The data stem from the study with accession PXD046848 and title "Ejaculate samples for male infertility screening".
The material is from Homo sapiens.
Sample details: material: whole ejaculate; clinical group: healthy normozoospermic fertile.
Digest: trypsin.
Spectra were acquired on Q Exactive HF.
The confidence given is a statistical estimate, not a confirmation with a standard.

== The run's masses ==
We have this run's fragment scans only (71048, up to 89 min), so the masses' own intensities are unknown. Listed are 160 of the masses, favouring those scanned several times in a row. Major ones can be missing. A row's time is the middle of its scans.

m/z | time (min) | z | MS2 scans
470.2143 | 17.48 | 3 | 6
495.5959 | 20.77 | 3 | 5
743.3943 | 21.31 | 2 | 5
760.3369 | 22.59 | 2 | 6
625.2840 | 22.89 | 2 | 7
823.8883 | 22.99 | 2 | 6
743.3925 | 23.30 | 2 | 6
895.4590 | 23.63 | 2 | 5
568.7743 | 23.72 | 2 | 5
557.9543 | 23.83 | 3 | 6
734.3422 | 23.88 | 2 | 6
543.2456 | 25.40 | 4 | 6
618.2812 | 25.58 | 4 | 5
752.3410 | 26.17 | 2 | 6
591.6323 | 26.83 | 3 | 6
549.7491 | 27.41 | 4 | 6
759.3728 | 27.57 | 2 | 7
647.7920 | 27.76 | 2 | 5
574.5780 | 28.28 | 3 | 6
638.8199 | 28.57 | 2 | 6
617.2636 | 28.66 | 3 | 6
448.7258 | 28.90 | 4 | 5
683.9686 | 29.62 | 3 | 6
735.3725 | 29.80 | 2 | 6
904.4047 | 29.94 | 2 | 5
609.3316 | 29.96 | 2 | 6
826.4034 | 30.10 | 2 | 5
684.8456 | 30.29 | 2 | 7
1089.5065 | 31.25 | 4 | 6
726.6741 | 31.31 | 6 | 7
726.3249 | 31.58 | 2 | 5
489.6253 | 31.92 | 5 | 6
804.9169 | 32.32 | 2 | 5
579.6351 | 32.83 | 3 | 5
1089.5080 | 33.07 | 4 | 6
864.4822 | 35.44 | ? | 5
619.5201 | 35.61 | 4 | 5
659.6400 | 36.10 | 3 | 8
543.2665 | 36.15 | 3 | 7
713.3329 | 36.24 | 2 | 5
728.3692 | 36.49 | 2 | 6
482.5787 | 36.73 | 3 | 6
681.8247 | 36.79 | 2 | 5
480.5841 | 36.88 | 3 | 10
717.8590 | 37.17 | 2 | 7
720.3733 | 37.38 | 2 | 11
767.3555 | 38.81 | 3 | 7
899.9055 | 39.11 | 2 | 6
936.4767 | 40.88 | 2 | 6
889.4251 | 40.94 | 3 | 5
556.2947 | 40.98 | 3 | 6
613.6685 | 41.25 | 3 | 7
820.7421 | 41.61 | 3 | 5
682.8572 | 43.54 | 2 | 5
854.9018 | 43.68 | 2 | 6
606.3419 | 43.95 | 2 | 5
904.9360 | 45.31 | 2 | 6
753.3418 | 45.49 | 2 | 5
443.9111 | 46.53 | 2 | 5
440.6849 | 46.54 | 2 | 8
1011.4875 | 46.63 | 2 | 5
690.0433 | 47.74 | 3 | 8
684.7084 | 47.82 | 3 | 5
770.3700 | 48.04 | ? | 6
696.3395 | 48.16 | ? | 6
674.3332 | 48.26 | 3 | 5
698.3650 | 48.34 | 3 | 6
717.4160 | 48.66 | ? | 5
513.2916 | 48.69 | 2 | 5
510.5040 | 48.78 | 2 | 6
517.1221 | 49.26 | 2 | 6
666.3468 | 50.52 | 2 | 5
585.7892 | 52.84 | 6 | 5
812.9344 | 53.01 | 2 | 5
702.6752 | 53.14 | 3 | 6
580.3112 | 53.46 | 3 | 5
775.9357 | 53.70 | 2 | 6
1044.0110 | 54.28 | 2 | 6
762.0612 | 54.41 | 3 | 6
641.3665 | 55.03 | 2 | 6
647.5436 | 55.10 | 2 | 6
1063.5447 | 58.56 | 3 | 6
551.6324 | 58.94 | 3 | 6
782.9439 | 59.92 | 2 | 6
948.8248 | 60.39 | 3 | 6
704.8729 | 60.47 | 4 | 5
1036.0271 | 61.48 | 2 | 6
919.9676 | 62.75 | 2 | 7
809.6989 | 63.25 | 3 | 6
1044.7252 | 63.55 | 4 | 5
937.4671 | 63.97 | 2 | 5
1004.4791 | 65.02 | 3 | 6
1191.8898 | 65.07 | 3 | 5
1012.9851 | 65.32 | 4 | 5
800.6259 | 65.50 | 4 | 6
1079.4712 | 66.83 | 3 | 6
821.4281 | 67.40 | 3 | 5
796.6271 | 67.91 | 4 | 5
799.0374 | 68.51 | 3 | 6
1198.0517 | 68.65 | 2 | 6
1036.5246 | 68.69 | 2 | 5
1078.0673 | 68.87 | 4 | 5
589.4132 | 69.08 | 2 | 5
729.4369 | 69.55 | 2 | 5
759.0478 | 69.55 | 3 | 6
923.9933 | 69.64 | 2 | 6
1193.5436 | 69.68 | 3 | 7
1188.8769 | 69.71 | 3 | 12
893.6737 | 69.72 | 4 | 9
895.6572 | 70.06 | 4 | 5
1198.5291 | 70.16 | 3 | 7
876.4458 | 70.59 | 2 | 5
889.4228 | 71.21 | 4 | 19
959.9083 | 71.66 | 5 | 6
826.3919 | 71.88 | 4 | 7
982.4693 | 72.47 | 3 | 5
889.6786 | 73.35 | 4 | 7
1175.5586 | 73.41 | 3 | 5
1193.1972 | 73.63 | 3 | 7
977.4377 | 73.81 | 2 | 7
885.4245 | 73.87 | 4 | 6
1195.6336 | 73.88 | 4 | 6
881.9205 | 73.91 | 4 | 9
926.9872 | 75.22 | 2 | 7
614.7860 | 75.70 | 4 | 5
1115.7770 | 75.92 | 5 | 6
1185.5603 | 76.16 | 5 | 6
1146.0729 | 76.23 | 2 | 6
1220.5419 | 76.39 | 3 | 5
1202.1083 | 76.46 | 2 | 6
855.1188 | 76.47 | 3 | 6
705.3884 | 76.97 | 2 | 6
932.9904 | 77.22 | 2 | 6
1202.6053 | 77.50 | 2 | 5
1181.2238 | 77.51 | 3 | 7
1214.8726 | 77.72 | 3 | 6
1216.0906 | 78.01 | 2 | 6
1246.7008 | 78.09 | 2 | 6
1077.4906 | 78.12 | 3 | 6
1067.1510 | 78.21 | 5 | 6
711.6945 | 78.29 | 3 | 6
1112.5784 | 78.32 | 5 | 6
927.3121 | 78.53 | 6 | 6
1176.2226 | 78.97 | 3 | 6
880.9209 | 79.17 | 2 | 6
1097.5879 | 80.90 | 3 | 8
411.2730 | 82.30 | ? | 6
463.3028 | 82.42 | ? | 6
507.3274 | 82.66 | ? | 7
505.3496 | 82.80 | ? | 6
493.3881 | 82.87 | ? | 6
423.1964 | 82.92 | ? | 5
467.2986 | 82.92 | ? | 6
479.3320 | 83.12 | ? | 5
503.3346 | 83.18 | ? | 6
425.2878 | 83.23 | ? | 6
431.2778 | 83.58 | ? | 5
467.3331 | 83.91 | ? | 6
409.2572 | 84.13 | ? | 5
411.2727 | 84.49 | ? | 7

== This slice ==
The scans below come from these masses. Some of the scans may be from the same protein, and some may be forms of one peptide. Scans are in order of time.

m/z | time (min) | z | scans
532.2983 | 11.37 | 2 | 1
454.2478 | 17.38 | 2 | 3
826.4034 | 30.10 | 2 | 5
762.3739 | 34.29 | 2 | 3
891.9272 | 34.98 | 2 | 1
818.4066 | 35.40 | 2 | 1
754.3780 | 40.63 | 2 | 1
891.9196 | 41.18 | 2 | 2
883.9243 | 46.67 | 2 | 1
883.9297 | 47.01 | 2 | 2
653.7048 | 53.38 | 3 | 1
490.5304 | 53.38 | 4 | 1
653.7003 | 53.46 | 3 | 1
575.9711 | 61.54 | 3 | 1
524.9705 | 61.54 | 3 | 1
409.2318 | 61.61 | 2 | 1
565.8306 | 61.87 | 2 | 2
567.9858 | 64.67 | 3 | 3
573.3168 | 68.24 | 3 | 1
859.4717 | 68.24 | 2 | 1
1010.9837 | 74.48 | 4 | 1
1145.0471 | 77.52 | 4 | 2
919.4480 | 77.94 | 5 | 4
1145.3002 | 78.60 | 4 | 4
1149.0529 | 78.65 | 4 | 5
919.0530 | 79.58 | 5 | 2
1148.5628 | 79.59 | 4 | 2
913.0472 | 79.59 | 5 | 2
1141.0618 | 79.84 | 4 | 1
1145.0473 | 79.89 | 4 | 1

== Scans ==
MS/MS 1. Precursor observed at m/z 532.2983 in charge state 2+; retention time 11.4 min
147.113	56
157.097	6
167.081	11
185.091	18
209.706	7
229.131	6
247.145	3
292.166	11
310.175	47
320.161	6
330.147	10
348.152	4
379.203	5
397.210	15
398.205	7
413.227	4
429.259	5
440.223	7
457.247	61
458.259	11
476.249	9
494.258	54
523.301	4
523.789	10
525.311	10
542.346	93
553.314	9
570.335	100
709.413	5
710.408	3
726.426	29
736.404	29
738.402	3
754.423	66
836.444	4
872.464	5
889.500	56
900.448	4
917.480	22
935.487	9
Sequence: RATQIPSYK (99%)
Source protein: Prostatic acid phosphatase (ACP3, P15309)
Peak assignments: 147.113 is y1, 157.097 is internal PS-CO, 167.081 is internal PS-H2O, 185.091 is internal PS, 229.131 is b4 2+, 292.166 is y2-H2O, 310.175 is y2, 330.147 is internal PSY-H2O, 348.152 is internal PSY, 379.203 is y3-H2O, 397.210 is y3, 429.259 is a4, 440.223 is b4-NH3, 457.247 is b4, 476.249 is y4-H2O, 494.258 is y4, 523.301 is precursor-H2O 2+, 523.789 is precursor-NH3 2+, 553.314 is b5-NH3, 570.335 is b5, 726.426 is a7, 736.404 is b7-H2O, 754.423 is b7, 836.444 is y7, 900.448 is b8-NH3, 917.480 is b8

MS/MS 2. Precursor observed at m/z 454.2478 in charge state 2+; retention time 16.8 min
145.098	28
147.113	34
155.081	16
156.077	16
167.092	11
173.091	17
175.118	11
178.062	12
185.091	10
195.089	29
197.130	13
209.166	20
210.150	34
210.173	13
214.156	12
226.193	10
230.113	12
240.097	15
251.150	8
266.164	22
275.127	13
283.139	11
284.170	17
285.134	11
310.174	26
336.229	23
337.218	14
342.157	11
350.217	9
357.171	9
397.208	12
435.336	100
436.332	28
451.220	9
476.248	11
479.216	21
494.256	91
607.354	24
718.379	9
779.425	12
Against scan 1, this peptide measures about 156.10 Da lighter. Recurring here: scan 1's y1, y2, y3 and y4.
Sequence: ATQIPSYK (99%)
Source protein: Prostatic acid phosphatase (ACP3, P15309)
Peak assignments: 145.098 is a2, 147.113 is y1, 155.081 is b2-H2O, 173.091 is b2, 283.139 is b3-H2O, 310.174 is y2, 397.208 is y3, 476.248 is y4-H2O, 494.256 is y4, 607.354 is y5, 718.379 is y6-NH3

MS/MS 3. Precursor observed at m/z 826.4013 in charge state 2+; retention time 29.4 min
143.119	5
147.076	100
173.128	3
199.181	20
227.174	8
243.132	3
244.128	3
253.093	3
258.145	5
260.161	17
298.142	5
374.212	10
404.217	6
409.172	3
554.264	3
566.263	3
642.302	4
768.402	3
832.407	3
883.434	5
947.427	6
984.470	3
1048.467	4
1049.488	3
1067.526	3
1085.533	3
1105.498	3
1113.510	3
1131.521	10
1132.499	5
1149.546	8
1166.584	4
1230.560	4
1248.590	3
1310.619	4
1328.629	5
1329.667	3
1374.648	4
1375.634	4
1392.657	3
Sequence: LIM(ox)YSAHDTTVSGLQ (98%)
Source protein: Prostatic acid phosphatase (ACP3, P15309)
Peak assignments: 147.076 is y1, 199.181 is a2, 227.174 is b2, 243.132 is y2-NH3, 244.128 is internal VSG, 253.093 is internal HD, 258.145 is internal SGL, 260.161 is y2, 374.212 is b3, 404.217 is y4, 566.263 is b10-H2O 2+, 768.402 is b7-CH4SO, 832.407 is b7, 883.434 is b8-CH4SO, 947.427 is b8, 1048.467 is b9, 1085.533 is b10-CH4SO, 1131.521 is b10-H2O, 1149.546 is b10, 1230.560 is b11-H2O, 1248.590 is b11, 1374.648 is b13-H2O, 1392.657 is b13

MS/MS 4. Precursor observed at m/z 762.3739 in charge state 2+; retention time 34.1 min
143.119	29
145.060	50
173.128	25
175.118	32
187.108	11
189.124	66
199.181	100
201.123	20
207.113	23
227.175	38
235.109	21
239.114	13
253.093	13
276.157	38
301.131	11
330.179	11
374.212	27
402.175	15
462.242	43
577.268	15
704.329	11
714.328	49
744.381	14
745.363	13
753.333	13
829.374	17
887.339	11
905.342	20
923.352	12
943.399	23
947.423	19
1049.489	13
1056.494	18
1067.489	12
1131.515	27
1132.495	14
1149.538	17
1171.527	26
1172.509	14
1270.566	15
Against scan 3, this peptide measures about 128.05 Da lighter. The peaks in common include scan 3's b2, b3, b8 and b10. Shifted by that mass: that scan's y4 to 276.157 (y3 here).
Sequence: LIM(ox)YSAHDTTVSGL (85%)
Source protein: Prostatic acid phosphatase (ACP3, P15309)
Peak assignments: 189.124 is y2, 199.181 is a2, 227.175 is b2, 276.157 is y3, 374.212 is b3, 947.423 is b8, 1131.515 is b10-H2O, 1149.538 is b10

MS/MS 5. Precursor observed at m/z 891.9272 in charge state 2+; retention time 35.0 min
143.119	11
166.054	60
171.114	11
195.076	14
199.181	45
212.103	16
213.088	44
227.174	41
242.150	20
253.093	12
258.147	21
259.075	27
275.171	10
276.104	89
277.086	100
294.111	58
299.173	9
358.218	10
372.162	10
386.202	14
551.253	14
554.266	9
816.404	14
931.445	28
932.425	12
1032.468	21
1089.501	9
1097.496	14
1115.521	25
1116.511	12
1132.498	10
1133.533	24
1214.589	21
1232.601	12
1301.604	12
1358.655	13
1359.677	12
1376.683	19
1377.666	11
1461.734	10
Sequence: LIMYSAHDTTVSGLQM(ox) (99%)
Source protein: Prostatic acid phosphatase (ACP3, P15309)
Peak assignments: 143.119 is internal GL-CO, 166.054 is y1, 171.114 is internal GL, 199.181 is a2, 227.174 is b2, 242.150 is internal LQ, 253.093 is internal HD, 258.147 is internal SGL, 276.104 is y2-H2O, 277.086 is y2-NH3, 294.111 is y2, 299.173 is internal GLQ, 358.218 is b3, 386.202 is internal SGLQ, 551.253 is y5, 816.404 is b7, 931.445 is b8, 1032.468 is b9, 1115.521 is b10-H2O, 1133.533 is b10, 1214.589 is b11-H2O, 1232.601 is b11, 1301.604 is b12-H2O, 1358.655 is b13-H2O

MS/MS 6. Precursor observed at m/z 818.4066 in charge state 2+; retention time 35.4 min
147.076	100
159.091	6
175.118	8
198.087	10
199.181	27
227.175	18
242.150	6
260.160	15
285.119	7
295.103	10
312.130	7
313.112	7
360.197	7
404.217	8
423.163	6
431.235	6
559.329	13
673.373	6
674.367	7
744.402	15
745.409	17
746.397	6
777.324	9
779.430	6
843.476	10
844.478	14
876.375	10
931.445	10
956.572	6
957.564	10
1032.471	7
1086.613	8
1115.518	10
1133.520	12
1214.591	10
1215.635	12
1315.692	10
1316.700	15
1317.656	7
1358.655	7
Relative to scan 3, the neutral mass is about 15.99 Da lighter. Shared peaks include scan 3's b2, y1, y2 and y4. Shifted by that mass: scan 3's b8 to 931.445, b9 to 1032.471.
Sequence: LIMYSAHDTTVSGLQ (99%)
Source protein: Prostatic acid phosphatase (ACP3, P15309)
Peak assignments: 147.076 is y1, 199.181 is a2, 227.175 is b2, 242.150 is y2-H2O, 260.160 is y2, 404.217 is y4, 931.445 is b8, 1032.471 is b9, 1115.518 is y11, 1133.520 is b10, 1214.591 is b11-H2O, 1358.655 is b13-H2O

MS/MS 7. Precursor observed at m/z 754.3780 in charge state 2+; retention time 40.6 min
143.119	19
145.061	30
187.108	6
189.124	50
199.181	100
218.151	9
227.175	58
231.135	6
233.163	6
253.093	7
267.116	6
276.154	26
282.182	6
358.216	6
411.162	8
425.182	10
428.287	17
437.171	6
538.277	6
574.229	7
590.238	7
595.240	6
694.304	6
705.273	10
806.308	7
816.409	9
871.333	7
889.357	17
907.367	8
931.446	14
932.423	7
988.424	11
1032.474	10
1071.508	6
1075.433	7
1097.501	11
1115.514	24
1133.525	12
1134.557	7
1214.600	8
Relative to scan 4, the neutral mass is about 15.99 Da lighter. Recurring here: that scan's b2, y2 and y3. Shifted by that mass: that scan's b3 to 358.216, b8 to 931.446, b10 to 1133.525.
Sequence: LIMYSAHDTTVSGL (99%)
Source protein: Prostatic acid phosphatase (ACP3, P15309)
Peak assignments: 145.061 is internal SG, 187.108 is internal VS, 189.124 is y2, 199.181 is a2, 227.175 is b2, 253.093 is internal HD, 276.154 is y3, 358.216 is b3, 411.162 is internal SAHD, 816.409 is b7, 931.446 is b8, 1032.474 is b9, 1115.514 is b10-H2O, 1133.525 is b10, 1214.600 is b11-H2O

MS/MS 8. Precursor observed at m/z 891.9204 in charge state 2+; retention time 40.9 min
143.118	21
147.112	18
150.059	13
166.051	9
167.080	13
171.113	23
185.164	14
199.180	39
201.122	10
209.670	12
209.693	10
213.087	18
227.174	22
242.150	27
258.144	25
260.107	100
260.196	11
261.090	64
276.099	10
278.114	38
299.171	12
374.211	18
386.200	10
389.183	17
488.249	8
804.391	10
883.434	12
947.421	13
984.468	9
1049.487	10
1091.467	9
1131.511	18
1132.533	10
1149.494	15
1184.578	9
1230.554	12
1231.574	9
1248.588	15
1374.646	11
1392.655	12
Compared with scan 3, this peptide measures about 131.04 Da heavier. Recurring here: scan 3's b2, b3, b8, b11 and b13. Shifted by that mass: scan 3's y1 to 278.114 (y2 here).
Sequence: LIM(ox)YSAHDTTVSGLQM (90%)
Source protein: Prostatic acid phosphatase (ACP3, P15309)
Peak assignments: 150.059 is y1, 199.180 is a2, 227.174 is b2, 258.144 is internal SGL, 260.107 is y2-H2O, 261.090 is y2-NH3, 278.114 is y2, 299.171 is internal GLQ, 374.211 is b3, 386.200 is internal SGLQ, 947.421 is b8, 984.468 is b9-CH4SO, 1131.511 is b10-H2O, 1248.588 is b11, 1374.646 is b13-H2O, 1392.655 is b13

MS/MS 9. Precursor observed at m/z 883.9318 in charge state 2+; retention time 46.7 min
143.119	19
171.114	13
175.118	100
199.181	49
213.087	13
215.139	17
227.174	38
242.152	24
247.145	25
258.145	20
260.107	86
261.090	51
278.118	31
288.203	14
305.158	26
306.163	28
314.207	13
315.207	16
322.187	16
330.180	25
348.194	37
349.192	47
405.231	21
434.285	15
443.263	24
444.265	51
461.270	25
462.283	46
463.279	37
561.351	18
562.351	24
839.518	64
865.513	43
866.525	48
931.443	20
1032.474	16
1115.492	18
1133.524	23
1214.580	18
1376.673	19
Compared with scan 8, the neutral mass is about 15.98 Da lighter. Shared peaks include that scan's b2 and y2. Moved by the same mass: scan 8's b8 to 931.443, b13 to 1376.673.
Sequence: LIMYSAHDTTVSGLQM (85%)
Source protein: Prostatic acid phosphatase (ACP3, P15309)
Peak assignments: 199.181 is a2, 227.174 is b2, 258.145 is internal SGL, 260.107 is y2-H2O, 261.090 is y2-NH3, 278.118 is y2, 931.443 is b8, 1032.474 is b9, 1133.524 is b10, 1214.580 is b11-H2O, 1376.673 is b13

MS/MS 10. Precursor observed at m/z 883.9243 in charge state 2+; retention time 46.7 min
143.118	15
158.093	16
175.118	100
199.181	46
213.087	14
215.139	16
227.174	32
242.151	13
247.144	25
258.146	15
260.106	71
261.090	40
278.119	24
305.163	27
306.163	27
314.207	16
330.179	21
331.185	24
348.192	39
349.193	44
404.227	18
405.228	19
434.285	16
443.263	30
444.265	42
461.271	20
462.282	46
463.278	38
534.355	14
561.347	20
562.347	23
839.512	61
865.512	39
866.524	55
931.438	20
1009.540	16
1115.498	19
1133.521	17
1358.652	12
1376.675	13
Same precursor as scan 9 and at about the same time. Recurring here: that scan's b2, b8, b10, b13 and y2.
Sequence: LIMYSAHDTTVSGLQM (85%)
Source protein: Prostatic acid phosphatase (ACP3, P15309)
Peak assignments: 199.181 is a2, 227.174 is b2, 260.106 is y2-H2O, 261.090 is y2-NH3, 278.119 is y2, 931.438 is b8, 1115.498 is b10-H2O, 1133.521 is b10, 1358.652 is b13-H2O, 1376.675 is b13

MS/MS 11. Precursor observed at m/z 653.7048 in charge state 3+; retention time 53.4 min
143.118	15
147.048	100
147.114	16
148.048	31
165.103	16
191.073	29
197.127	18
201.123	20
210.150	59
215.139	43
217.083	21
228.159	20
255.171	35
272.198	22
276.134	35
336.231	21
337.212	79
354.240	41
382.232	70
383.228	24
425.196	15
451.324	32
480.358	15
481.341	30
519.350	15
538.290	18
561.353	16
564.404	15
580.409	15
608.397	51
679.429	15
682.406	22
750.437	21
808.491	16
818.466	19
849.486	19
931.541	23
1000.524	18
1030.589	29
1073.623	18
Sequence: no confident match

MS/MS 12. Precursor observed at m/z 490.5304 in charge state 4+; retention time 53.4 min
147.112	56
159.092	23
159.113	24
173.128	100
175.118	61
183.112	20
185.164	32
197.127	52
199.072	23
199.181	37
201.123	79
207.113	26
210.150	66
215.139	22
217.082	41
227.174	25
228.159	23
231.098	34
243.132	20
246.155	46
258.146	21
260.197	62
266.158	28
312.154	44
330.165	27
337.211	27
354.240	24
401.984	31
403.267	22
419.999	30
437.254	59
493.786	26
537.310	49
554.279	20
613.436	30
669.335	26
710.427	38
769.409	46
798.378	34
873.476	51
Sequence: ELSELSLLSLYGIHKQK with an M+1 precursor (99%)
Source protein: Prostatic acid phosphatase (ACP3, P15309)
Peak assignments: 147.112 is y1, 215.139 is a2, 243.132 is b2, 258.146 is y2-NH3, 312.154 is b3-H2O, 330.165 is b3, 403.267 is y3, 437.254 is y7 2+, 493.786 is y8 2+, 537.310 is y9 2+, 554.279 is b5-H2O, 710.427 is y6, 769.409 is b14-H2O 2+

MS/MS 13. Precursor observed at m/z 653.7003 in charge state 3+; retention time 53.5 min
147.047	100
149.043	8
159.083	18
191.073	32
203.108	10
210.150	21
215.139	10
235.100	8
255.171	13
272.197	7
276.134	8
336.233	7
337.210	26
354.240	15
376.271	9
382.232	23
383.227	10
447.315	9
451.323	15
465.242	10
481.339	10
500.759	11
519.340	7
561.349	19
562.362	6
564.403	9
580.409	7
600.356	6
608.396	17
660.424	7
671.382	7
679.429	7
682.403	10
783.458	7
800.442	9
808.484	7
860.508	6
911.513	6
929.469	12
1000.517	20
Sequence: ELSELSLLSLYGIHKQK with an M+1 precursor (35%) / ELSELSLLSLYGIHKQ(deam)K (15%)
Source protein: Prostatic acid phosphatase (ACP3, P15309), if the peptide is right
Peak assignments under the best match: 215.139 is a2

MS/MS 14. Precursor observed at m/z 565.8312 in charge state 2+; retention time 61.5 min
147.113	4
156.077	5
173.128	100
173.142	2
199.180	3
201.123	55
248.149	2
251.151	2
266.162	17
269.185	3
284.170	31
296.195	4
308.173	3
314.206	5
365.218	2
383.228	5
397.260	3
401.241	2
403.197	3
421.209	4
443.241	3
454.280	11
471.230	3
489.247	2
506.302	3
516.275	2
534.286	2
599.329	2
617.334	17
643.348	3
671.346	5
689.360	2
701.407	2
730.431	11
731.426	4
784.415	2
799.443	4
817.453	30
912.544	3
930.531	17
Sequence: SLLSLYGIHK (99%)
Source protein: Prostatic acid phosphatase (ACP3, P15309)
Peak assignments: 147.113 is y1, 173.128 is a2, 201.123 is b2, 251.151 is internal IH, 266.162 is y2-H2O, 284.170 is y2, 296.195 is b3-H2O, 308.173 is internal GIH, 314.206 is b3, 383.228 is b4-H2O, 397.260 is y3, 401.241 is b4, 421.209 is internal SLYG, 454.280 is y4, 471.230 is internal YGIH, 617.334 is y5, 730.431 is y6, 799.443 is y7-H2O, 817.453 is y7, 912.544 is y8-H2O, 930.531 is y8

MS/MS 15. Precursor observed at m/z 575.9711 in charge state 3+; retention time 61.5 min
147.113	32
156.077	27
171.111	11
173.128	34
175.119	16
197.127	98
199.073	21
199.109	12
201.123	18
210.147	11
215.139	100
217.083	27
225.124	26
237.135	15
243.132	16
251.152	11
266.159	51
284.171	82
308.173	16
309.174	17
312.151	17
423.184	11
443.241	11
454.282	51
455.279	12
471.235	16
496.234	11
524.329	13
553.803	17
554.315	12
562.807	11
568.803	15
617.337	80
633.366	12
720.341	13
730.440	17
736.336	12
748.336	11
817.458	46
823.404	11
Sequence: ELSELSLLSLYGIHK and an aluminium ion in place of three protons (+23.958 Da), position not fixed by the fragments (40%)
Source protein: Prostatic acid phosphatase (ACP3, P15309), if the peptide is right
Peak assignments: 147.113 is y1, 171.111 is internal GI, 173.128 is internal LS-CO, 201.123 is internal LS, 215.139 is a2, 225.124 is b2-H2O, 243.132 is b2, 251.152 is internal IH, 284.171 is y2, 308.173 is internal GIH, 309.174 is y5 2+, 312.151 is b3-H2O, 454.282 is y4, 471.235 is internal YGIH, 617.337 is y5, 817.458 is y7

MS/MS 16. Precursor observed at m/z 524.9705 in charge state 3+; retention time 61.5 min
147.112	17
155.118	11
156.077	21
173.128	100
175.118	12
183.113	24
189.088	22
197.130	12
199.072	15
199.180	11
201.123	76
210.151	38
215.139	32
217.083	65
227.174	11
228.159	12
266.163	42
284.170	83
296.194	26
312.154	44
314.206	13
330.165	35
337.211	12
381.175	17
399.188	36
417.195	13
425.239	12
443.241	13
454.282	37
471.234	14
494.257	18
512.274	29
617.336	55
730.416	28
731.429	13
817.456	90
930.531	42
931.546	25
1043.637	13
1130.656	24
Against scan 14, the neutral mass is about 442.24 Da heavier. The peaks in common include that scan's y1, y2, y4, y5, y6, y7 and y8.
Sequence: LSELSLLSLYGIHK (99%)
Source protein: Prostatic acid phosphatase (ACP3, P15309)
Peak assignments: 147.112 is y1, 173.128 is a2, 183.113 is b2-H2O, 189.088 is internal SE-CO, 199.072 is internal SE-H2O, 199.180 is internal LL-CO, 201.123 is b2, 217.083 is internal SE, 227.174 is internal LL, 266.163 is y2-H2O, 284.170 is y2, 296.194 is internal LSL-H2O, 312.154 is b3-H2O, 314.206 is internal LSL, 330.165 is b3, 417.195 is internal SELS, 425.239 is b4-H2O, 443.241 is b4, 454.282 is y4, 471.234 is internal YGIH, 512.274 is b5-H2O, 617.336 is y5, 730.416 is y6, 817.456 is y7, 930.531 is y8, 1043.637 is y9, 1130.656 is y10

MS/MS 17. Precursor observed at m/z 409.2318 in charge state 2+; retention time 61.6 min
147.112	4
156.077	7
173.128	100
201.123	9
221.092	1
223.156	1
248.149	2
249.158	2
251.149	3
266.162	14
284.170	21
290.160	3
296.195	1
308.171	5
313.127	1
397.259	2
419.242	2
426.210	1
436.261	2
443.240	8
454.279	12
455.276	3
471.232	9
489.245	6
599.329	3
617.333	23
Compared with scan 14, the neutral mass is about 313.20 Da lighter. The peaks in common include that scan's b2, y1, y2, y3, y4 and y5.
Sequence: SLYGIHK (99%)
Source protein: Prostatic acid phosphatase (ACP3, P15309)
Peak assignments: 147.112 is y1, 173.128 is a2, 201.123 is b2, 221.092 is internal YG, 223.156 is internal IH-CO, 251.149 is internal IH, 266.162 is y2-H2O, 284.170 is y2, 308.171 is internal GIH, 397.259 is y3, 454.279 is y4, 471.232 is internal YGIH, 617.333 is y5

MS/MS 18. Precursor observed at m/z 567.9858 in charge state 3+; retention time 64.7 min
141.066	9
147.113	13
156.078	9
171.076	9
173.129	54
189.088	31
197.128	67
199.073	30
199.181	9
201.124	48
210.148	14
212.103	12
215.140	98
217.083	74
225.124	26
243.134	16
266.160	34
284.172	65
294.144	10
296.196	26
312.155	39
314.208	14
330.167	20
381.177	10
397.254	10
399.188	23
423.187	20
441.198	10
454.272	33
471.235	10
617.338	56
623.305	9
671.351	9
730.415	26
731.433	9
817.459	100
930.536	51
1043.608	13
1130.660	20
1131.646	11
Against scan 16, the neutral mass is about 129.05 Da heavier. Recurring here: that scan's y1, y2, y4, y5, y6, y7, y8 and y10. Shifted by that mass: that scan's b2 to 330.167 (b3 here).
Sequence: ELSELSLLSLYGIHK (99%)
Source protein: Prostatic acid phosphatase (ACP3, P15309)
Peak assignments: 147.113 is y1, 173.129 is internal LS-CO, 189.088 is internal SE-CO, 199.073 is internal SE-H2O, 201.124 is internal LS, 215.140 is a2, 217.083 is internal SE, 225.124 is b2-H2O, 243.134 is b2, 266.160 is y2-H2O, 284.172 is y2, 296.196 is internal LSL-H2O, 312.155 is b3-H2O, 314.208 is internal LSL, 330.167 is b3, 397.254 is y3, 441.198 is b4-H2O, 454.272 is y4, 471.235 is internal YGIH, 617.338 is y5, 730.415 is y6, 817.459 is y7, 930.536 is y8, 1043.608 is y9, 1130.660 is y10

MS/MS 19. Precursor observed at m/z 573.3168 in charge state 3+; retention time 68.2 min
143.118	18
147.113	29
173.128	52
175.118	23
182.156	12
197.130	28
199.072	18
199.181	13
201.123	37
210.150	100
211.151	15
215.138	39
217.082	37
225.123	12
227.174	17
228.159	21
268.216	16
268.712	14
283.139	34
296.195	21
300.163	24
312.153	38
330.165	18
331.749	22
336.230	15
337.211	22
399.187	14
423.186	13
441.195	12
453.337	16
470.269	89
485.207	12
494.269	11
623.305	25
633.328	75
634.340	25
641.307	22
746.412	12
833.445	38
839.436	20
Relative to scan 18, this peptide measures about 15.99 Da heavier. The peaks in common include scan 18's b3 and y1. Shifted by that mass: that scan's y2 to 300.163, y4 to 470.269, y5 to 633.328, y6 to 746.412, y7 to 833.445.
Sequence: ELSELSLLSLYGIH(ox)K (70%)
Source protein: Prostatic acid phosphatase (ACP3, P15309), if the peptide is right
Peak assignments: 147.113 is y1, 173.128 is internal LS-CO, 199.181 is internal LL-CO, 201.123 is internal LS, 215.138 is a2, 217.082 is internal SE, 225.123 is b2-H2O, 227.174 is internal LL, 283.139 is y2-NH3, 300.163 is y2, 312.153 is b3-H2O, 330.165 is b3, 441.195 is b4-H2O, 470.269 is y4, 633.328 is y5, 641.307 is b6-H2O, 746.412 is y6, 833.445 is y7

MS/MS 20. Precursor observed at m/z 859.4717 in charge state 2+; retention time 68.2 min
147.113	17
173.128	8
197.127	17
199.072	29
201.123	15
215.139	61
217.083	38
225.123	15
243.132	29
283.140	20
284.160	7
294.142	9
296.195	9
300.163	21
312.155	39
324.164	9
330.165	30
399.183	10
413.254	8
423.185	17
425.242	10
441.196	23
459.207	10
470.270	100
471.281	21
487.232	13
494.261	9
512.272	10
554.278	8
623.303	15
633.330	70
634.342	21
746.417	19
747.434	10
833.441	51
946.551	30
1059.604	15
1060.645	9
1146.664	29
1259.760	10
Against scan 18, this peptide measures about 15.99 Da heavier. The peaks in common include scan 18's b2, b3 and y1. Moved by the same mass: scan 18's y2 to 300.163, y3 to 413.254, y4 to 470.270, y5 to 633.330, y6 to 746.417.
Sequence: ELSELSLLSLYGIH(ox)K (85%)
Source protein: Prostatic acid phosphatase (ACP3, P15309)
Peak assignments: 147.113 is y1, 173.128 is internal LS-CO, 199.072 is internal SE-H2O, 201.123 is internal LS, 215.139 is a2, 217.083 is internal SE, 225.123 is b2-H2O, 243.132 is b2, 283.140 is y2-NH3, 300.163 is y2, 312.155 is b3-H2O, 324.164 is internal GIH(ox), 330.165 is b3, 413.254 is y3, 441.196 is b4-H2O, 459.207 is b4, 470.270 is y4, 554.278 is b5-H2O, 633.330 is y5, 746.417 is y6, 833.441 is y7, 946.551 is y8, 1059.604 is y9, 1146.664 is y10, 1259.760 is y11

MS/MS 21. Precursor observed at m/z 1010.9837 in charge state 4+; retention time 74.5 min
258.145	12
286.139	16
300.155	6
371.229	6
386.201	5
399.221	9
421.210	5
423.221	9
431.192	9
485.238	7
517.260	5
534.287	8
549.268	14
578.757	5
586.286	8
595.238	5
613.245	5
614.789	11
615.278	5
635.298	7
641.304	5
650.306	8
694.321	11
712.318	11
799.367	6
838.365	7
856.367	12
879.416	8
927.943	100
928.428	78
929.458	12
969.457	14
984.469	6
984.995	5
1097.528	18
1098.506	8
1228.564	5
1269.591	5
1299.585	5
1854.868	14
Sequence: SAHDTTVSGLQMALDVYNGLLPPYASC(cam)HLTELYFEK (90%)
Source protein: Prostatic acid phosphatase (ACP3, P15309)
Peak assignments: 258.145 is y2-H2O, 300.155 is internal ALD, 386.201 is internal SGLQ, 399.221 is internal ALDV, 423.221 is y3, 485.238 is b10 2+, 549.268 is b11 2+, 586.286 is y4, 595.238 is b6-H2O, 614.789 is b12 2+, 641.304 is b13-H2O 2+, 650.306 is b13 2+, 694.321 is b7-H2O, 712.318 is b7, 799.367 is b8, 838.365 is b9-H2O, 856.367 is b9, 879.416 is y14 2+, 927.943 is y15 2+, 929.458 is y7, 969.457 is b10, 984.469 is y16 2+, 1097.528 is b11, 1228.564 is b12, 1299.585 is b13, 1854.868 is y15

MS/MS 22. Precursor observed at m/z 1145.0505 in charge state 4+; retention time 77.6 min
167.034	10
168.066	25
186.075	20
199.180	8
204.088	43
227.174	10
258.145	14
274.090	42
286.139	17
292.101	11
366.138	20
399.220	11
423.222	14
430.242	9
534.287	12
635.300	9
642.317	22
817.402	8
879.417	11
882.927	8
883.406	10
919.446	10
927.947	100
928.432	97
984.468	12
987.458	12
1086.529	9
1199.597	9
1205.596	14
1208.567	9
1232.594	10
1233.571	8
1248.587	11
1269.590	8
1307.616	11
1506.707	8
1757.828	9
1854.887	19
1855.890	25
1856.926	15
Sequence: LIM(ox)YSAHDTTVSGLQMALDVYNGLLPPYASC(cam)HLTELYFEK (50%) / LIMYSAHDTTVSGLQM(ox)ALDVYNGLLPPYASC(cam)HLTELYFEK (10%)
Source protein: Prostatic acid phosphatase (ACP3, P15309), if the peptide is right
Peak assignments under the best match: 199.180 is a2, 227.174 is b2, 258.145 is y2-H2O, 423.222 is y3, 817.402 is b15 2+, 879.417 is y14 2+, 882.927 is b16 2+, 927.947 is y15 2+, 984.468 is y16 2+, 1199.597 is y20-NH3 2+, 1248.587 is b11, 1757.828 is y14, 1854.887 is y15, 1855.890 is y15 iso1

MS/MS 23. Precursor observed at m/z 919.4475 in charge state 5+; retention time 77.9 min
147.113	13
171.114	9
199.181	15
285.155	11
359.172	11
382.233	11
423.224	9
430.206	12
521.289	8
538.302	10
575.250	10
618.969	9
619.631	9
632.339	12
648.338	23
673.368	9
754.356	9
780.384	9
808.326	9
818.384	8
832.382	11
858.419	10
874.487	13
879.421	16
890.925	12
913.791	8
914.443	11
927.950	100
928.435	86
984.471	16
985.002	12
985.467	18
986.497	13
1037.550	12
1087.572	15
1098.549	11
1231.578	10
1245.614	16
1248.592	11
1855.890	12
Sequence: LIM(ox)YSAHDTTVSGLQM(ox)ALDVYNGLLPPYASC(cam)HLTELYFEK (35%)
Source protein: Prostatic acid phosphatase (ACP3, P15309), if the peptide is right
Peak assignments: 147.113 is y1, 199.181 is a2, 285.155 is internal NGL, 423.224 is y3, 618.969 is y15 3+, 879.421 is y14 2+, 890.925 is b16 2+, 927.950 is y15 2+, 984.471 is y16 2+, 1248.592 is b11

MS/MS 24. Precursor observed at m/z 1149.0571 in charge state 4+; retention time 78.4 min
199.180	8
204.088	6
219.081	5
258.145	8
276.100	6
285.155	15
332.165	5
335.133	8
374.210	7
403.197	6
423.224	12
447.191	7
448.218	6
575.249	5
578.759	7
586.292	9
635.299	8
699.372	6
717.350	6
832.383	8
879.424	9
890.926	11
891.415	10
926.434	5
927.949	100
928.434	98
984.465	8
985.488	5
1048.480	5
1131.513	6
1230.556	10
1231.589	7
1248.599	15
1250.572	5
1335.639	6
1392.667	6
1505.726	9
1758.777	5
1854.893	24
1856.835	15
Against scan 8, this peptide measures about 2810.37 Da heavier. The peaks in common include scan 8's b3, b11 and b13.
Sequence: LIM(ox)YSAHDTTVSGLQM(ox)ALDVYNGLLPPYASC(cam)HLTELYFEK (90%)
Source protein: Prostatic acid phosphatase (ACP3, P15309)
Peak assignments: 199.180 is a2, 219.081 is internal M(ox)A, 258.145 is y2-H2O, 276.100 is internal QM(ox), 285.155 is internal NGL, 332.165 is internal M(ox)AL, 374.210 is b3, 423.224 is y3, 447.191 is internal M(ox)ALD, 448.218 is internal YNGL, 586.292 is y4, 699.372 is y5, 879.424 is y14 2+, 890.926 is b16 2+, 926.434 is b17 2+, 927.949 is y15 2+, 984.465 is y16 2+, 1048.480 is b9, 1131.513 is b10-H2O, 1248.599 is b11, 1335.639 is b12, 1392.667 is b13, 1505.726 is b14, 1854.893 is y15

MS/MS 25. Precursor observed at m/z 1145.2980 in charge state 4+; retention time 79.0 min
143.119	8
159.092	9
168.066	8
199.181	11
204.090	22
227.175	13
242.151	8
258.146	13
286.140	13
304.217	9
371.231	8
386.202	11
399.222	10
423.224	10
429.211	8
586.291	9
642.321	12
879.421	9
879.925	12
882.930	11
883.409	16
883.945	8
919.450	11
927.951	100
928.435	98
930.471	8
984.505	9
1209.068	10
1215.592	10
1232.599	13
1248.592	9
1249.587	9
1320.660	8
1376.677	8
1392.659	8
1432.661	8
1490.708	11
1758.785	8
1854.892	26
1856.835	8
Sequence: LIMYSAHDTTVSGLQM(ox)ALDVYN(deam)GLLPPYASC(cam)HLTELYFEK (40%) / LIMYSAHDTTVSGLQ(deam)M(ox)ALDVYNGLLPPYASC(cam)HLTELYFEK (10%)
Source protein: Prostatic acid phosphatase (ACP3, P15309), if the peptide is right
Peak assignments under the best match: 199.181 is a2, 227.175 is b2, 258.146 is y2-H2O, 286.140 is internal N(deam)GL, 423.224 is y3, 586.291 is y4, 879.421 is y14 2+, 879.925 is y14 2+ iso1, 882.930 is b16 2+, 919.450 is y15-NH3 2+, 927.951 is y15 2+, 984.505 is y16 2+, 1232.599 is b11, 1249.587 is b23 2+, 1376.677 is b13, 1854.892 is y15

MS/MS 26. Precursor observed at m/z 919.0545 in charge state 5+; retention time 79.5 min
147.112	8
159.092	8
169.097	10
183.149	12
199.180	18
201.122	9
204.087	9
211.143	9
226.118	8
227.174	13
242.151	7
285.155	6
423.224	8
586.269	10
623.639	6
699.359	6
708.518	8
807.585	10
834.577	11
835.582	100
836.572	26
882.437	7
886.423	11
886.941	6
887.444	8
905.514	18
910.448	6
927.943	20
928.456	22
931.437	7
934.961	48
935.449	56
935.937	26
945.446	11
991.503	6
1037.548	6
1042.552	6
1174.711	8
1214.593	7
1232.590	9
Sequence: LIMYSAHDTTVSGLQM(ox)ALDVYNGLLPPYASC(pam)HLTELYFEK (35%)
Source protein: Prostatic acid phosphatase (ACP3, P15309), if the peptide is right
Peak assignments: 147.112 is y1, 199.180 is a2, 227.174 is b2, 285.155 is internal NGL, 423.224 is y3, 623.639 is y15 3+, 699.359 is y5, 886.423 is y14 2+, 931.437 is b8, 934.961 is y15 2+, 991.503 is y16 2+, 1042.552 is y8, 1214.593 is b11-H2O, 1232.590 is b11

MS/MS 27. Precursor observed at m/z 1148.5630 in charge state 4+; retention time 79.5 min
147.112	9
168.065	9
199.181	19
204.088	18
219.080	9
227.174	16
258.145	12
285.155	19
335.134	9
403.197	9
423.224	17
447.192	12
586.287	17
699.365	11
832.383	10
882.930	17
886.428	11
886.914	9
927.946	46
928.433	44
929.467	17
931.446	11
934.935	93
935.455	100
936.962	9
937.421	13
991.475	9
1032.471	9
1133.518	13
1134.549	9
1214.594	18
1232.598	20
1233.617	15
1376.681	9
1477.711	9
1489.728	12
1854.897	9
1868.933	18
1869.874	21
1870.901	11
Sequence: LIMYSAHDTTVSGLQM(ox)ALDVYNGLLPPYASC(pam)HLTELYFEK (35%)
Source protein: Prostatic acid phosphatase (ACP3, P15309), if the peptide is right
Peak assignments: 147.112 is y1, 199.181 is a2, 219.080 is internal M(ox)A, 227.174 is b2, 258.145 is y2-H2O, 285.155 is internal NGL, 335.134 is internal YNG, 423.224 is y3, 447.192 is internal M(ox)ALD, 586.287 is y4, 699.365 is y5, 882.930 is b16 2+, 886.428 is y14 2+, 929.467 is y7, 931.446 is b8, 934.935 is y15 2+, 991.475 is y16 2+, 1032.471 is b9, 1133.518 is b10, 1214.594 is b11-H2O, 1232.598 is b11, 1489.728 is b14

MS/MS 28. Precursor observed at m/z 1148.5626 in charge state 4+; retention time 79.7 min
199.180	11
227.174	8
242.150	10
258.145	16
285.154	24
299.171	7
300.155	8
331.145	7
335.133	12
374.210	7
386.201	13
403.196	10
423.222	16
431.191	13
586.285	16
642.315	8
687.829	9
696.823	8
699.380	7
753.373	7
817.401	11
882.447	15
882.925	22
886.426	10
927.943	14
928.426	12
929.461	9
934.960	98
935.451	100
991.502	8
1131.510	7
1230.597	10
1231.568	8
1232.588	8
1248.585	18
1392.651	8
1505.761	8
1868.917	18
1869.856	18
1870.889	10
Sequence: LIM(ox)YSAHDTTVSGLQMALDVYNGLLPPYASC(pam)HLTELYFEK (35%)
Source protein: Prostatic acid phosphatase (ACP3, P15309), if the peptide is right
Peak assignments: 199.180 is a2, 227.174 is b2, 242.150 is internal LQ, 258.145 is y2-H2O, 285.154 is internal NGL, 299.171 is internal GLQ, 300.155 is internal ALD, 331.145 is internal QMA, 374.210 is b3, 423.222 is y3, 586.285 is y4, 687.829 is b13-H2O 2+, 696.823 is b13 2+, 699.380 is y5, 753.373 is b14 2+, 817.401 is b15 2+, 882.925 is b16 2+, 886.426 is y14 2+, 929.461 is y7, 934.960 is y15 2+, 991.502 is y16 2+, 1131.510 is b10-H2O, 1230.597 is b11-H2O, 1248.585 is b11, 1392.651 is b13, 1868.917 is y15

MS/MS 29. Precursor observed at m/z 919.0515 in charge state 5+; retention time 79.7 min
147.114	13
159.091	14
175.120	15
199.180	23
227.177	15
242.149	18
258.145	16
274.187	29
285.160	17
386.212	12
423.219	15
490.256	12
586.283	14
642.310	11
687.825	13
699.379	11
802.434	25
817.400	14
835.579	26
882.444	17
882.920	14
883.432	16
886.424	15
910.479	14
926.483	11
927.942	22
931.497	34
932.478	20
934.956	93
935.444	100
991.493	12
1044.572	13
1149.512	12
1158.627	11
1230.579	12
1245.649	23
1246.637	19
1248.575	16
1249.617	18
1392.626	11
Sequence: LIM(ox)YSAHDTTVSGLQMALDVYNGLLPPYASC(pam)HLTELYFEK (30%)
Source protein: Prostatic acid phosphatase (ACP3, P15309), if the peptide is right
Peak assignments: 147.114 is y1, 199.180 is a2, 227.177 is b2, 258.145 is y2-H2O, 423.219 is y3, 586.283 is y4, 687.825 is b13-H2O 2+, 699.379 is y5, 817.400 is b15 2+, 882.920 is b16 2+, 883.432 is b8-CH4SO, 886.424 is y14 2+, 934.956 is y15 2+, 991.493 is y16 2+, 1149.512 is b10, 1230.579 is b11-H2O, 1248.575 is b11, 1392.626 is b13

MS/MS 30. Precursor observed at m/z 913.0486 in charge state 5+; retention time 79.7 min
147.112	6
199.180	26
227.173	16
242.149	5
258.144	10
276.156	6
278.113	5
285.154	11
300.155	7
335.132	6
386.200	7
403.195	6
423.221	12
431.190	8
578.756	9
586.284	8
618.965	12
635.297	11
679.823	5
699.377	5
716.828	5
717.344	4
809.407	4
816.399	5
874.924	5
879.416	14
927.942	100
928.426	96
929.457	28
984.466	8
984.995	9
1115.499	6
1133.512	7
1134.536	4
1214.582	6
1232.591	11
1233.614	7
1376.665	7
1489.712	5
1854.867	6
Compared with scan 24, this peptide measures about 31.99 Da lighter. Shared peaks include scan 24's y3, y4, y5, y14 2+, y15, y15 2+ and y16 2+. Moved by the same mass, divided by the ion's charge: scan 24's b16 2+ to 874.924.
Sequence: LIMYSAHDTTVSGLQMALDVYNGLLPPYASC(cam)HLTELYFEK (90%)
Source protein: Prostatic acid phosphatase (ACP3, P15309)
Peak assignments: 147.112 is y1, 199.180 is a2, 227.173 is b2, 242.149 is internal LQ, 258.144 is y2-H2O, 276.156 is y2, 278.113 is internal YN, 285.154 is internal NGL, 300.155 is internal ALD, 335.132 is internal YNG, 386.200 is internal SGLQ, 423.221 is y3, 431.190 is internal MALD, 586.284 is y4, 618.965 is y15 3+, 679.823 is b13-H2O 2+, 699.377 is y5, 809.407 is b15 2+, 816.399 is b7, 874.924 is b16 2+, 879.416 is y14 2+, 927.942 is y15 2+, 929.457 is y7, 984.466 is y16 2+, 1115.499 is b10-H2O, 1133.512 is b10, 1214.582 is b11-H2O, 1232.591 is b11, 1376.665 is b13, 1489.712 is b14, 1854.867 is y15

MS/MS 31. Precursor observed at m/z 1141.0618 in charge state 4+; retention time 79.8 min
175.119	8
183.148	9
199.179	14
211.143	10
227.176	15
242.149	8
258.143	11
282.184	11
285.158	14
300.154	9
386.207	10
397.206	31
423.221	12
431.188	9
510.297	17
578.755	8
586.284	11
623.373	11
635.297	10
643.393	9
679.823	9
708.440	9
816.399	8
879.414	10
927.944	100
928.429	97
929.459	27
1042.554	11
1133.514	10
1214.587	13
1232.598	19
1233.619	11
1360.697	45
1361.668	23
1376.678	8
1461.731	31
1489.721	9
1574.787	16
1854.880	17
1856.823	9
The same neutral mass as scan 30, at another charge and at about the same time. Recurring here: scan 30's b13, b14, y3, y4, y7, y14 2+, y15 and y15 2+.
Sequence: LIMYSAHDTTVSGLQMALDVYNGLLPPYASC(cam)HLTELYFEK (90%)
Source protein: Prostatic acid phosphatase (ACP3, P15309)
Peak assignments: 183.148 is internal LP-CO, 199.179 is a2, 211.143 is internal LP, 227.176 is b2, 242.149 is internal LQ, 258.143 is y2-H2O, 285.158 is internal NGL, 300.154 is internal ALD, 423.221 is y3, 586.284 is y4, 679.823 is b13-H2O 2+, 816.399 is b7, 879.414 is y14 2+, 927.944 is y15 2+, 929.459 is y7, 1042.554 is y8, 1133.514 is b10, 1214.587 is b11-H2O, 1232.598 is b11, 1376.678 is b13, 1461.731 is a14, 1489.721 is b14, 1854.880 is y15

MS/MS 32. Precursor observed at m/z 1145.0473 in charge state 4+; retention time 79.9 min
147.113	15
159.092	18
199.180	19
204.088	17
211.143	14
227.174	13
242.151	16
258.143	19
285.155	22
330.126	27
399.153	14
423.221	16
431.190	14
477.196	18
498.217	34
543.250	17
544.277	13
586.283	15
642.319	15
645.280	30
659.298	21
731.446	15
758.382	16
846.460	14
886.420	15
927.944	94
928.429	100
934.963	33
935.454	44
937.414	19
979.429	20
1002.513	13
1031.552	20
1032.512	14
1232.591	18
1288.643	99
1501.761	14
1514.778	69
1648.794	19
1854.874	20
Against scan 24, the neutral mass is about 16.04 Da lighter. Shared peaks include scan 24's y3, y4, y15 and y15 2+.
Sequence: LIMYSAHDTTVSGLQM(ox)ALDVYNGLLPPYASC(cam)HLTELYFEK (55%)
Source protein: Prostatic acid phosphatase (ACP3, P15309), if the peptide is right
Peak assignments: 147.113 is y1, 199.180 is a2, 227.174 is b2, 258.143 is y2-H2O, 285.155 is internal NGL, 423.221 is y3, 586.283 is y4, 927.944 is y15 2+, 1232.591 is b11, 1854.874 is y15

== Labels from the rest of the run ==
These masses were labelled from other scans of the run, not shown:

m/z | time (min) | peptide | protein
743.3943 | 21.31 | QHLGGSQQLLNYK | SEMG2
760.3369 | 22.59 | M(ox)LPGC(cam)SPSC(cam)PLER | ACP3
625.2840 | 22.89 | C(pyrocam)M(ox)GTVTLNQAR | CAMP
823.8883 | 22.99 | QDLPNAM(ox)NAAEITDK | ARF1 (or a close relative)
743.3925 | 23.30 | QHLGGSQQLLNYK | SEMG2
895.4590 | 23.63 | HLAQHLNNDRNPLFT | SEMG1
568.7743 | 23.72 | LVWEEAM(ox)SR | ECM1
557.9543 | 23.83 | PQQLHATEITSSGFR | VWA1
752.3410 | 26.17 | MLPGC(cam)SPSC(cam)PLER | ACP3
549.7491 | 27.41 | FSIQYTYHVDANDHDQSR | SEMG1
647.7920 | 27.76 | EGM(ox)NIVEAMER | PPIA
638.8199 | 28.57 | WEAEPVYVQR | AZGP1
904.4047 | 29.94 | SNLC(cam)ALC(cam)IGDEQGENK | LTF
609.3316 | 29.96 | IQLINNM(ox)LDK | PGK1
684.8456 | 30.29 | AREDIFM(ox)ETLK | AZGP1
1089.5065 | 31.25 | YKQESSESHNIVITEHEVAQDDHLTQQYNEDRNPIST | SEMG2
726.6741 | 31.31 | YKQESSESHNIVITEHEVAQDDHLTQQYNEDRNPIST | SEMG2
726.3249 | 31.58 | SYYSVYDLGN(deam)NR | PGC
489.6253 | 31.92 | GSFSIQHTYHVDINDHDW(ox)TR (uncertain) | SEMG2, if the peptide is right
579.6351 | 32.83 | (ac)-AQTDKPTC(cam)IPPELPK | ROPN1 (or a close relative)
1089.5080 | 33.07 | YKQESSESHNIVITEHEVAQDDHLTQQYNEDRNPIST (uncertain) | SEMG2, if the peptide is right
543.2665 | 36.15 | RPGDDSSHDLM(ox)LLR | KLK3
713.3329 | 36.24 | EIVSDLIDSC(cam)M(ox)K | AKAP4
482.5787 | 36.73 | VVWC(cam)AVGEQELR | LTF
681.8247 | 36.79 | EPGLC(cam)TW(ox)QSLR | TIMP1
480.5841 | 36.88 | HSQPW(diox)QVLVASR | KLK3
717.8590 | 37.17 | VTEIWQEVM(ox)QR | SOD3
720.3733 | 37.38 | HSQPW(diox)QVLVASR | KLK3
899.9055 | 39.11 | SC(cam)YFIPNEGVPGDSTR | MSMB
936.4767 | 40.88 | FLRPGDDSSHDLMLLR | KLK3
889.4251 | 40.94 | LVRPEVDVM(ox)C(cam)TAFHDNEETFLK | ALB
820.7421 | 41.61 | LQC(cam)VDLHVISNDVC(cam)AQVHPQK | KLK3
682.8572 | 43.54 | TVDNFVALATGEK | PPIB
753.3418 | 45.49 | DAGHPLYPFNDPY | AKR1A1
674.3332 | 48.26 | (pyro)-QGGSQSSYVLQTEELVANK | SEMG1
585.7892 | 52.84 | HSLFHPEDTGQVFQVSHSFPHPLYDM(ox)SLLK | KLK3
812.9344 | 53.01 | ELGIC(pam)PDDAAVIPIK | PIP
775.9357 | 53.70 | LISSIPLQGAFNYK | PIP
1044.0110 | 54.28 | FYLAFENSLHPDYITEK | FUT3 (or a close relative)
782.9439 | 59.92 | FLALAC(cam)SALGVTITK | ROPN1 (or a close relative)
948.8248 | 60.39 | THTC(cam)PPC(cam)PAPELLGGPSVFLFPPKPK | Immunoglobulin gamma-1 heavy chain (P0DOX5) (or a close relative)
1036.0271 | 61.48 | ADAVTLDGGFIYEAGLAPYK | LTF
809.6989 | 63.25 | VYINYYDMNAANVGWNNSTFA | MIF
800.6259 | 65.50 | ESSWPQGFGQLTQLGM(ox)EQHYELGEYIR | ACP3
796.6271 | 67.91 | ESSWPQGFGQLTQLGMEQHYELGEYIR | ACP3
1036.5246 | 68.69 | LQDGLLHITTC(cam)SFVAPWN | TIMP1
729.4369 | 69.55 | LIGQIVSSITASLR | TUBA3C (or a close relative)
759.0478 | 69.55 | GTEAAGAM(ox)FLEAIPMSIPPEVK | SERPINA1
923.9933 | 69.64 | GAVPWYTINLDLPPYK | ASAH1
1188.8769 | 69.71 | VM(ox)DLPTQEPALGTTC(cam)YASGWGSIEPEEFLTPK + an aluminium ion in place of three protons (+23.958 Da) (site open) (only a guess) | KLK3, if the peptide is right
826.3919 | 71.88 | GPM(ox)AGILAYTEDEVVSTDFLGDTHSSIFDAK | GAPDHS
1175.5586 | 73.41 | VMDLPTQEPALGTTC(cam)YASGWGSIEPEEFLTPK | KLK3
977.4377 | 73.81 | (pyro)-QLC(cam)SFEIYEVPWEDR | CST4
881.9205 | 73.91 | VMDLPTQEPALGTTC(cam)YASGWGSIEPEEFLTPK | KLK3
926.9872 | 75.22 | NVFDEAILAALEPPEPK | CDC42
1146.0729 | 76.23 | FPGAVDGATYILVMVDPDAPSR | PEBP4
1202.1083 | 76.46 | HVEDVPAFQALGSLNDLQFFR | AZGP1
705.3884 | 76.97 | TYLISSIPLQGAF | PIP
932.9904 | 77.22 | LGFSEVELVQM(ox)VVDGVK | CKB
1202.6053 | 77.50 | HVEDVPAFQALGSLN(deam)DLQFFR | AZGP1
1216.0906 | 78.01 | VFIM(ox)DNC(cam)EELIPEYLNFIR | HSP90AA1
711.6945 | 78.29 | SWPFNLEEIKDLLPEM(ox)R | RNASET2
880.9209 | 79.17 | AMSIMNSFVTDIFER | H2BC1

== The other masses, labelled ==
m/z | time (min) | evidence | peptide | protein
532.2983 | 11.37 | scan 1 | RATQIPSYK | ACP3
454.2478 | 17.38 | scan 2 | ATQIPSYK | ACP3
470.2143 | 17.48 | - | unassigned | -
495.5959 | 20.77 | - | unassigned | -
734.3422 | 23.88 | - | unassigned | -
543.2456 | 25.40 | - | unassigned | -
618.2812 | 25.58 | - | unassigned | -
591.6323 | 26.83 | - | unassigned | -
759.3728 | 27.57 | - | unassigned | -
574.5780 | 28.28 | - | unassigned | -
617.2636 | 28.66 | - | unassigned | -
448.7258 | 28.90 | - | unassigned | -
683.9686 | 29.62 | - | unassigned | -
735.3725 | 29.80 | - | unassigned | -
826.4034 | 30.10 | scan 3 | LIM(ox)YSAHDTTVSGLQ | ACP3
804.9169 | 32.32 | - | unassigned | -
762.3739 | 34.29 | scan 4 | LIM(ox)YSAHDTTVSGL | ACP3
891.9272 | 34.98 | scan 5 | LIMYSAHDTTVSGLQM(ox) | ACP3
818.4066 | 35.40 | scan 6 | LIMYSAHDTTVSGLQ | ACP3
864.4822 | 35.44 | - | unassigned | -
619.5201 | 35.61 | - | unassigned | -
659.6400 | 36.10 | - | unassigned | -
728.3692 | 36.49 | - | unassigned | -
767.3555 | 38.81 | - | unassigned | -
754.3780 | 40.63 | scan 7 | LIMYSAHDTTVSGL | ACP3
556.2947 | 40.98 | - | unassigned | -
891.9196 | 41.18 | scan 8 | LIM(ox)YSAHDTTVSGLQM | ACP3
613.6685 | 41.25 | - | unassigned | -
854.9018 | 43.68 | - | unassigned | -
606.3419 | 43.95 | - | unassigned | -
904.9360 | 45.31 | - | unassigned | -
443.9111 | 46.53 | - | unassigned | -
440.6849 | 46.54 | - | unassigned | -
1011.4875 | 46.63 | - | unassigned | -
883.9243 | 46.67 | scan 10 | LIMYSAHDTTVSGLQM | ACP3
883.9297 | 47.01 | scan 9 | LIMYSAHDTTVSGLQM | ACP3
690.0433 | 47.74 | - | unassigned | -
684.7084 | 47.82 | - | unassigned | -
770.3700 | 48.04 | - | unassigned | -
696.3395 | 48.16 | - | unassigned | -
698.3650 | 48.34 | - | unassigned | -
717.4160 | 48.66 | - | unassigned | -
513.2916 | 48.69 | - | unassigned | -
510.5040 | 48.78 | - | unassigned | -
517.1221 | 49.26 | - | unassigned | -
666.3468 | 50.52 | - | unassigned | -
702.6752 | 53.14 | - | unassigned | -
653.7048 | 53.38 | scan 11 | unassigned | -
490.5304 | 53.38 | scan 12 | ELSELSLLSLYGIHKQK with an M+1 precursor | ACP3
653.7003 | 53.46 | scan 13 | ELSELSLLSLYGIHKQK with an M+1 precursor (only a guess) | ACP3, if the peptide is right
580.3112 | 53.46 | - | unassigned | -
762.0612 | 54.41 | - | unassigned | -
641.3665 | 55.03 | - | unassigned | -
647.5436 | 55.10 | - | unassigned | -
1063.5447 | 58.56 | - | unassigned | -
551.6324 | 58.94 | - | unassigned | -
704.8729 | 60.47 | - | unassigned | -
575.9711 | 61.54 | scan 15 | ELSELSLLSLYGIHK, carrying an aluminium ion in place of three protons (+23.958 Da) at an undetermined site (only a guess) | ACP3, if the peptide is right
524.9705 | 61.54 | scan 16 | LSELSLLSLYGIHK | ACP3
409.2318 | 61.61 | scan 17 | SLYGIHK | ACP3
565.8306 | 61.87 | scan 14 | SLLSLYGIHK | ACP3
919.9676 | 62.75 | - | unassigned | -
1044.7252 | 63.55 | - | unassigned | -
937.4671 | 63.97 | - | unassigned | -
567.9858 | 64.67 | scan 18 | ELSELSLLSLYGIHK | ACP3
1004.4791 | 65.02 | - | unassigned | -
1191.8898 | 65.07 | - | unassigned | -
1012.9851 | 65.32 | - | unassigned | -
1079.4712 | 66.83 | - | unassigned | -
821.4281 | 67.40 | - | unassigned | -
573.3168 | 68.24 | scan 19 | ELSELSLLSLYGIH(ox)K (uncertain) | ACP3, if the peptide is right
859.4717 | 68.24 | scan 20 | ELSELSLLSLYGIH(ox)K | ACP3
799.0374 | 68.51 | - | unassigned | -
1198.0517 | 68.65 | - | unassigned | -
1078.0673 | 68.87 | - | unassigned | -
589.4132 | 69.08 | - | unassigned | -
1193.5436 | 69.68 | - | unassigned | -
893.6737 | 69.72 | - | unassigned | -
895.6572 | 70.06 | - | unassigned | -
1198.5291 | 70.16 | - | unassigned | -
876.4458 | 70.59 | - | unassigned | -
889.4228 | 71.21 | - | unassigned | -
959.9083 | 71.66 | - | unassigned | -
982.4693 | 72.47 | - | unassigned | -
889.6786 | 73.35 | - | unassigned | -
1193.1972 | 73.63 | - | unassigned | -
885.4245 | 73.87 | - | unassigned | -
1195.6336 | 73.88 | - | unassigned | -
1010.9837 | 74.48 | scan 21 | SAHDTTVSGLQMALDVYNGLLPPYASC(cam)HLTELYFEK | ACP3
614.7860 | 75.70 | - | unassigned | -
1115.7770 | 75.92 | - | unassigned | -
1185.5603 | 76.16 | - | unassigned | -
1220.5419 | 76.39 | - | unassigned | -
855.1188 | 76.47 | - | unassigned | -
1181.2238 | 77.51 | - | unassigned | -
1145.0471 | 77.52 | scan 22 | LIM(ox)YSAHDTTVSGLQMALDVYNGLLPPYASC(cam)HLTELYFEK (only a guess) | ACP3, if the peptide is right
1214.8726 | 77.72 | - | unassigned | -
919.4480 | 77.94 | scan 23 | LIM(ox)YSAHDTTVSGLQM(ox)ALDVYNGLLPPYASC(cam)HLTELYFEK (only a guess) | ACP3, if the peptide is right
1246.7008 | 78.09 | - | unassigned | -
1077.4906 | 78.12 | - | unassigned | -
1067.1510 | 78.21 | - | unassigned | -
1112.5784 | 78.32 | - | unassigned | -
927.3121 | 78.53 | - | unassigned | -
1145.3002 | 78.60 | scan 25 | LIMYSAHDTTVSGLQM(ox)ALDVYN(deam)GLLPPYASC(cam)HLTELYFEK (only a guess) | ACP3, if the peptide is right
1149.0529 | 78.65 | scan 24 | LIM(ox)YSAHDTTVSGLQM(ox)ALDVYNGLLPPYASC(cam)HLTELYFEK | ACP3
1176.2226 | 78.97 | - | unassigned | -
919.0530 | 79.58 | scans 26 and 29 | LIMYSAHDTTVSGLQM(ox)ALDVYNGLLPPYASC(pam)HLTELYFEK (only a guess) | ACP3, if the peptide is right
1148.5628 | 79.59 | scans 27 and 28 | LIM(ox)YSAHDTTVSGLQMALDVYNGLLPPYASC(pam)HLTELYFEK (only a guess) | ACP3, if the peptide is right
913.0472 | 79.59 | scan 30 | LIMYSAHDTTVSGLQMALDVYNGLLPPYASC(cam)HLTELYFEK | ACP3
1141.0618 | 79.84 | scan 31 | LIMYSAHDTTVSGLQMALDVYNGLLPPYASC(cam)HLTELYFEK | ACP3
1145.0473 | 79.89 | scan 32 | LIMYSAHDTTVSGLQM(ox)ALDVYNGLLPPYASC(cam)HLTELYFEK (uncertain) | ACP3, if the peptide is right
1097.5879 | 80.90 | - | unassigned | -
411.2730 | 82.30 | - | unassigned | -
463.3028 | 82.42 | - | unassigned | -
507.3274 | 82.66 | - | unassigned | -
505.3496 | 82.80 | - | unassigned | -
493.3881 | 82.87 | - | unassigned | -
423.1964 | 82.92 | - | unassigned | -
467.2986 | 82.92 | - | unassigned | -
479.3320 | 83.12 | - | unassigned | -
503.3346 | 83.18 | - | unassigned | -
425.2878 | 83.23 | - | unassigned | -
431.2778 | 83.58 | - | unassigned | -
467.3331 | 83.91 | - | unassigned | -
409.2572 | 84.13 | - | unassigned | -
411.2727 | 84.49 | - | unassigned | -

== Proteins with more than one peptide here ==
- Scans 1, 2, 3, 4, 5, 6, 7, 8, 9, 10, 12, 14, 16, 17, 18, 20, 21, 24, 30 and 31: 12 peptides of Prostatic acid phosphatase (ACP3, P15309). These scans cover residues 237-253, 273-281 and 283-322 of its 386 residues. Scans 13, 15, 19, 22, 23, 25, 26, 27, 28, 29 and 32 may belong here too.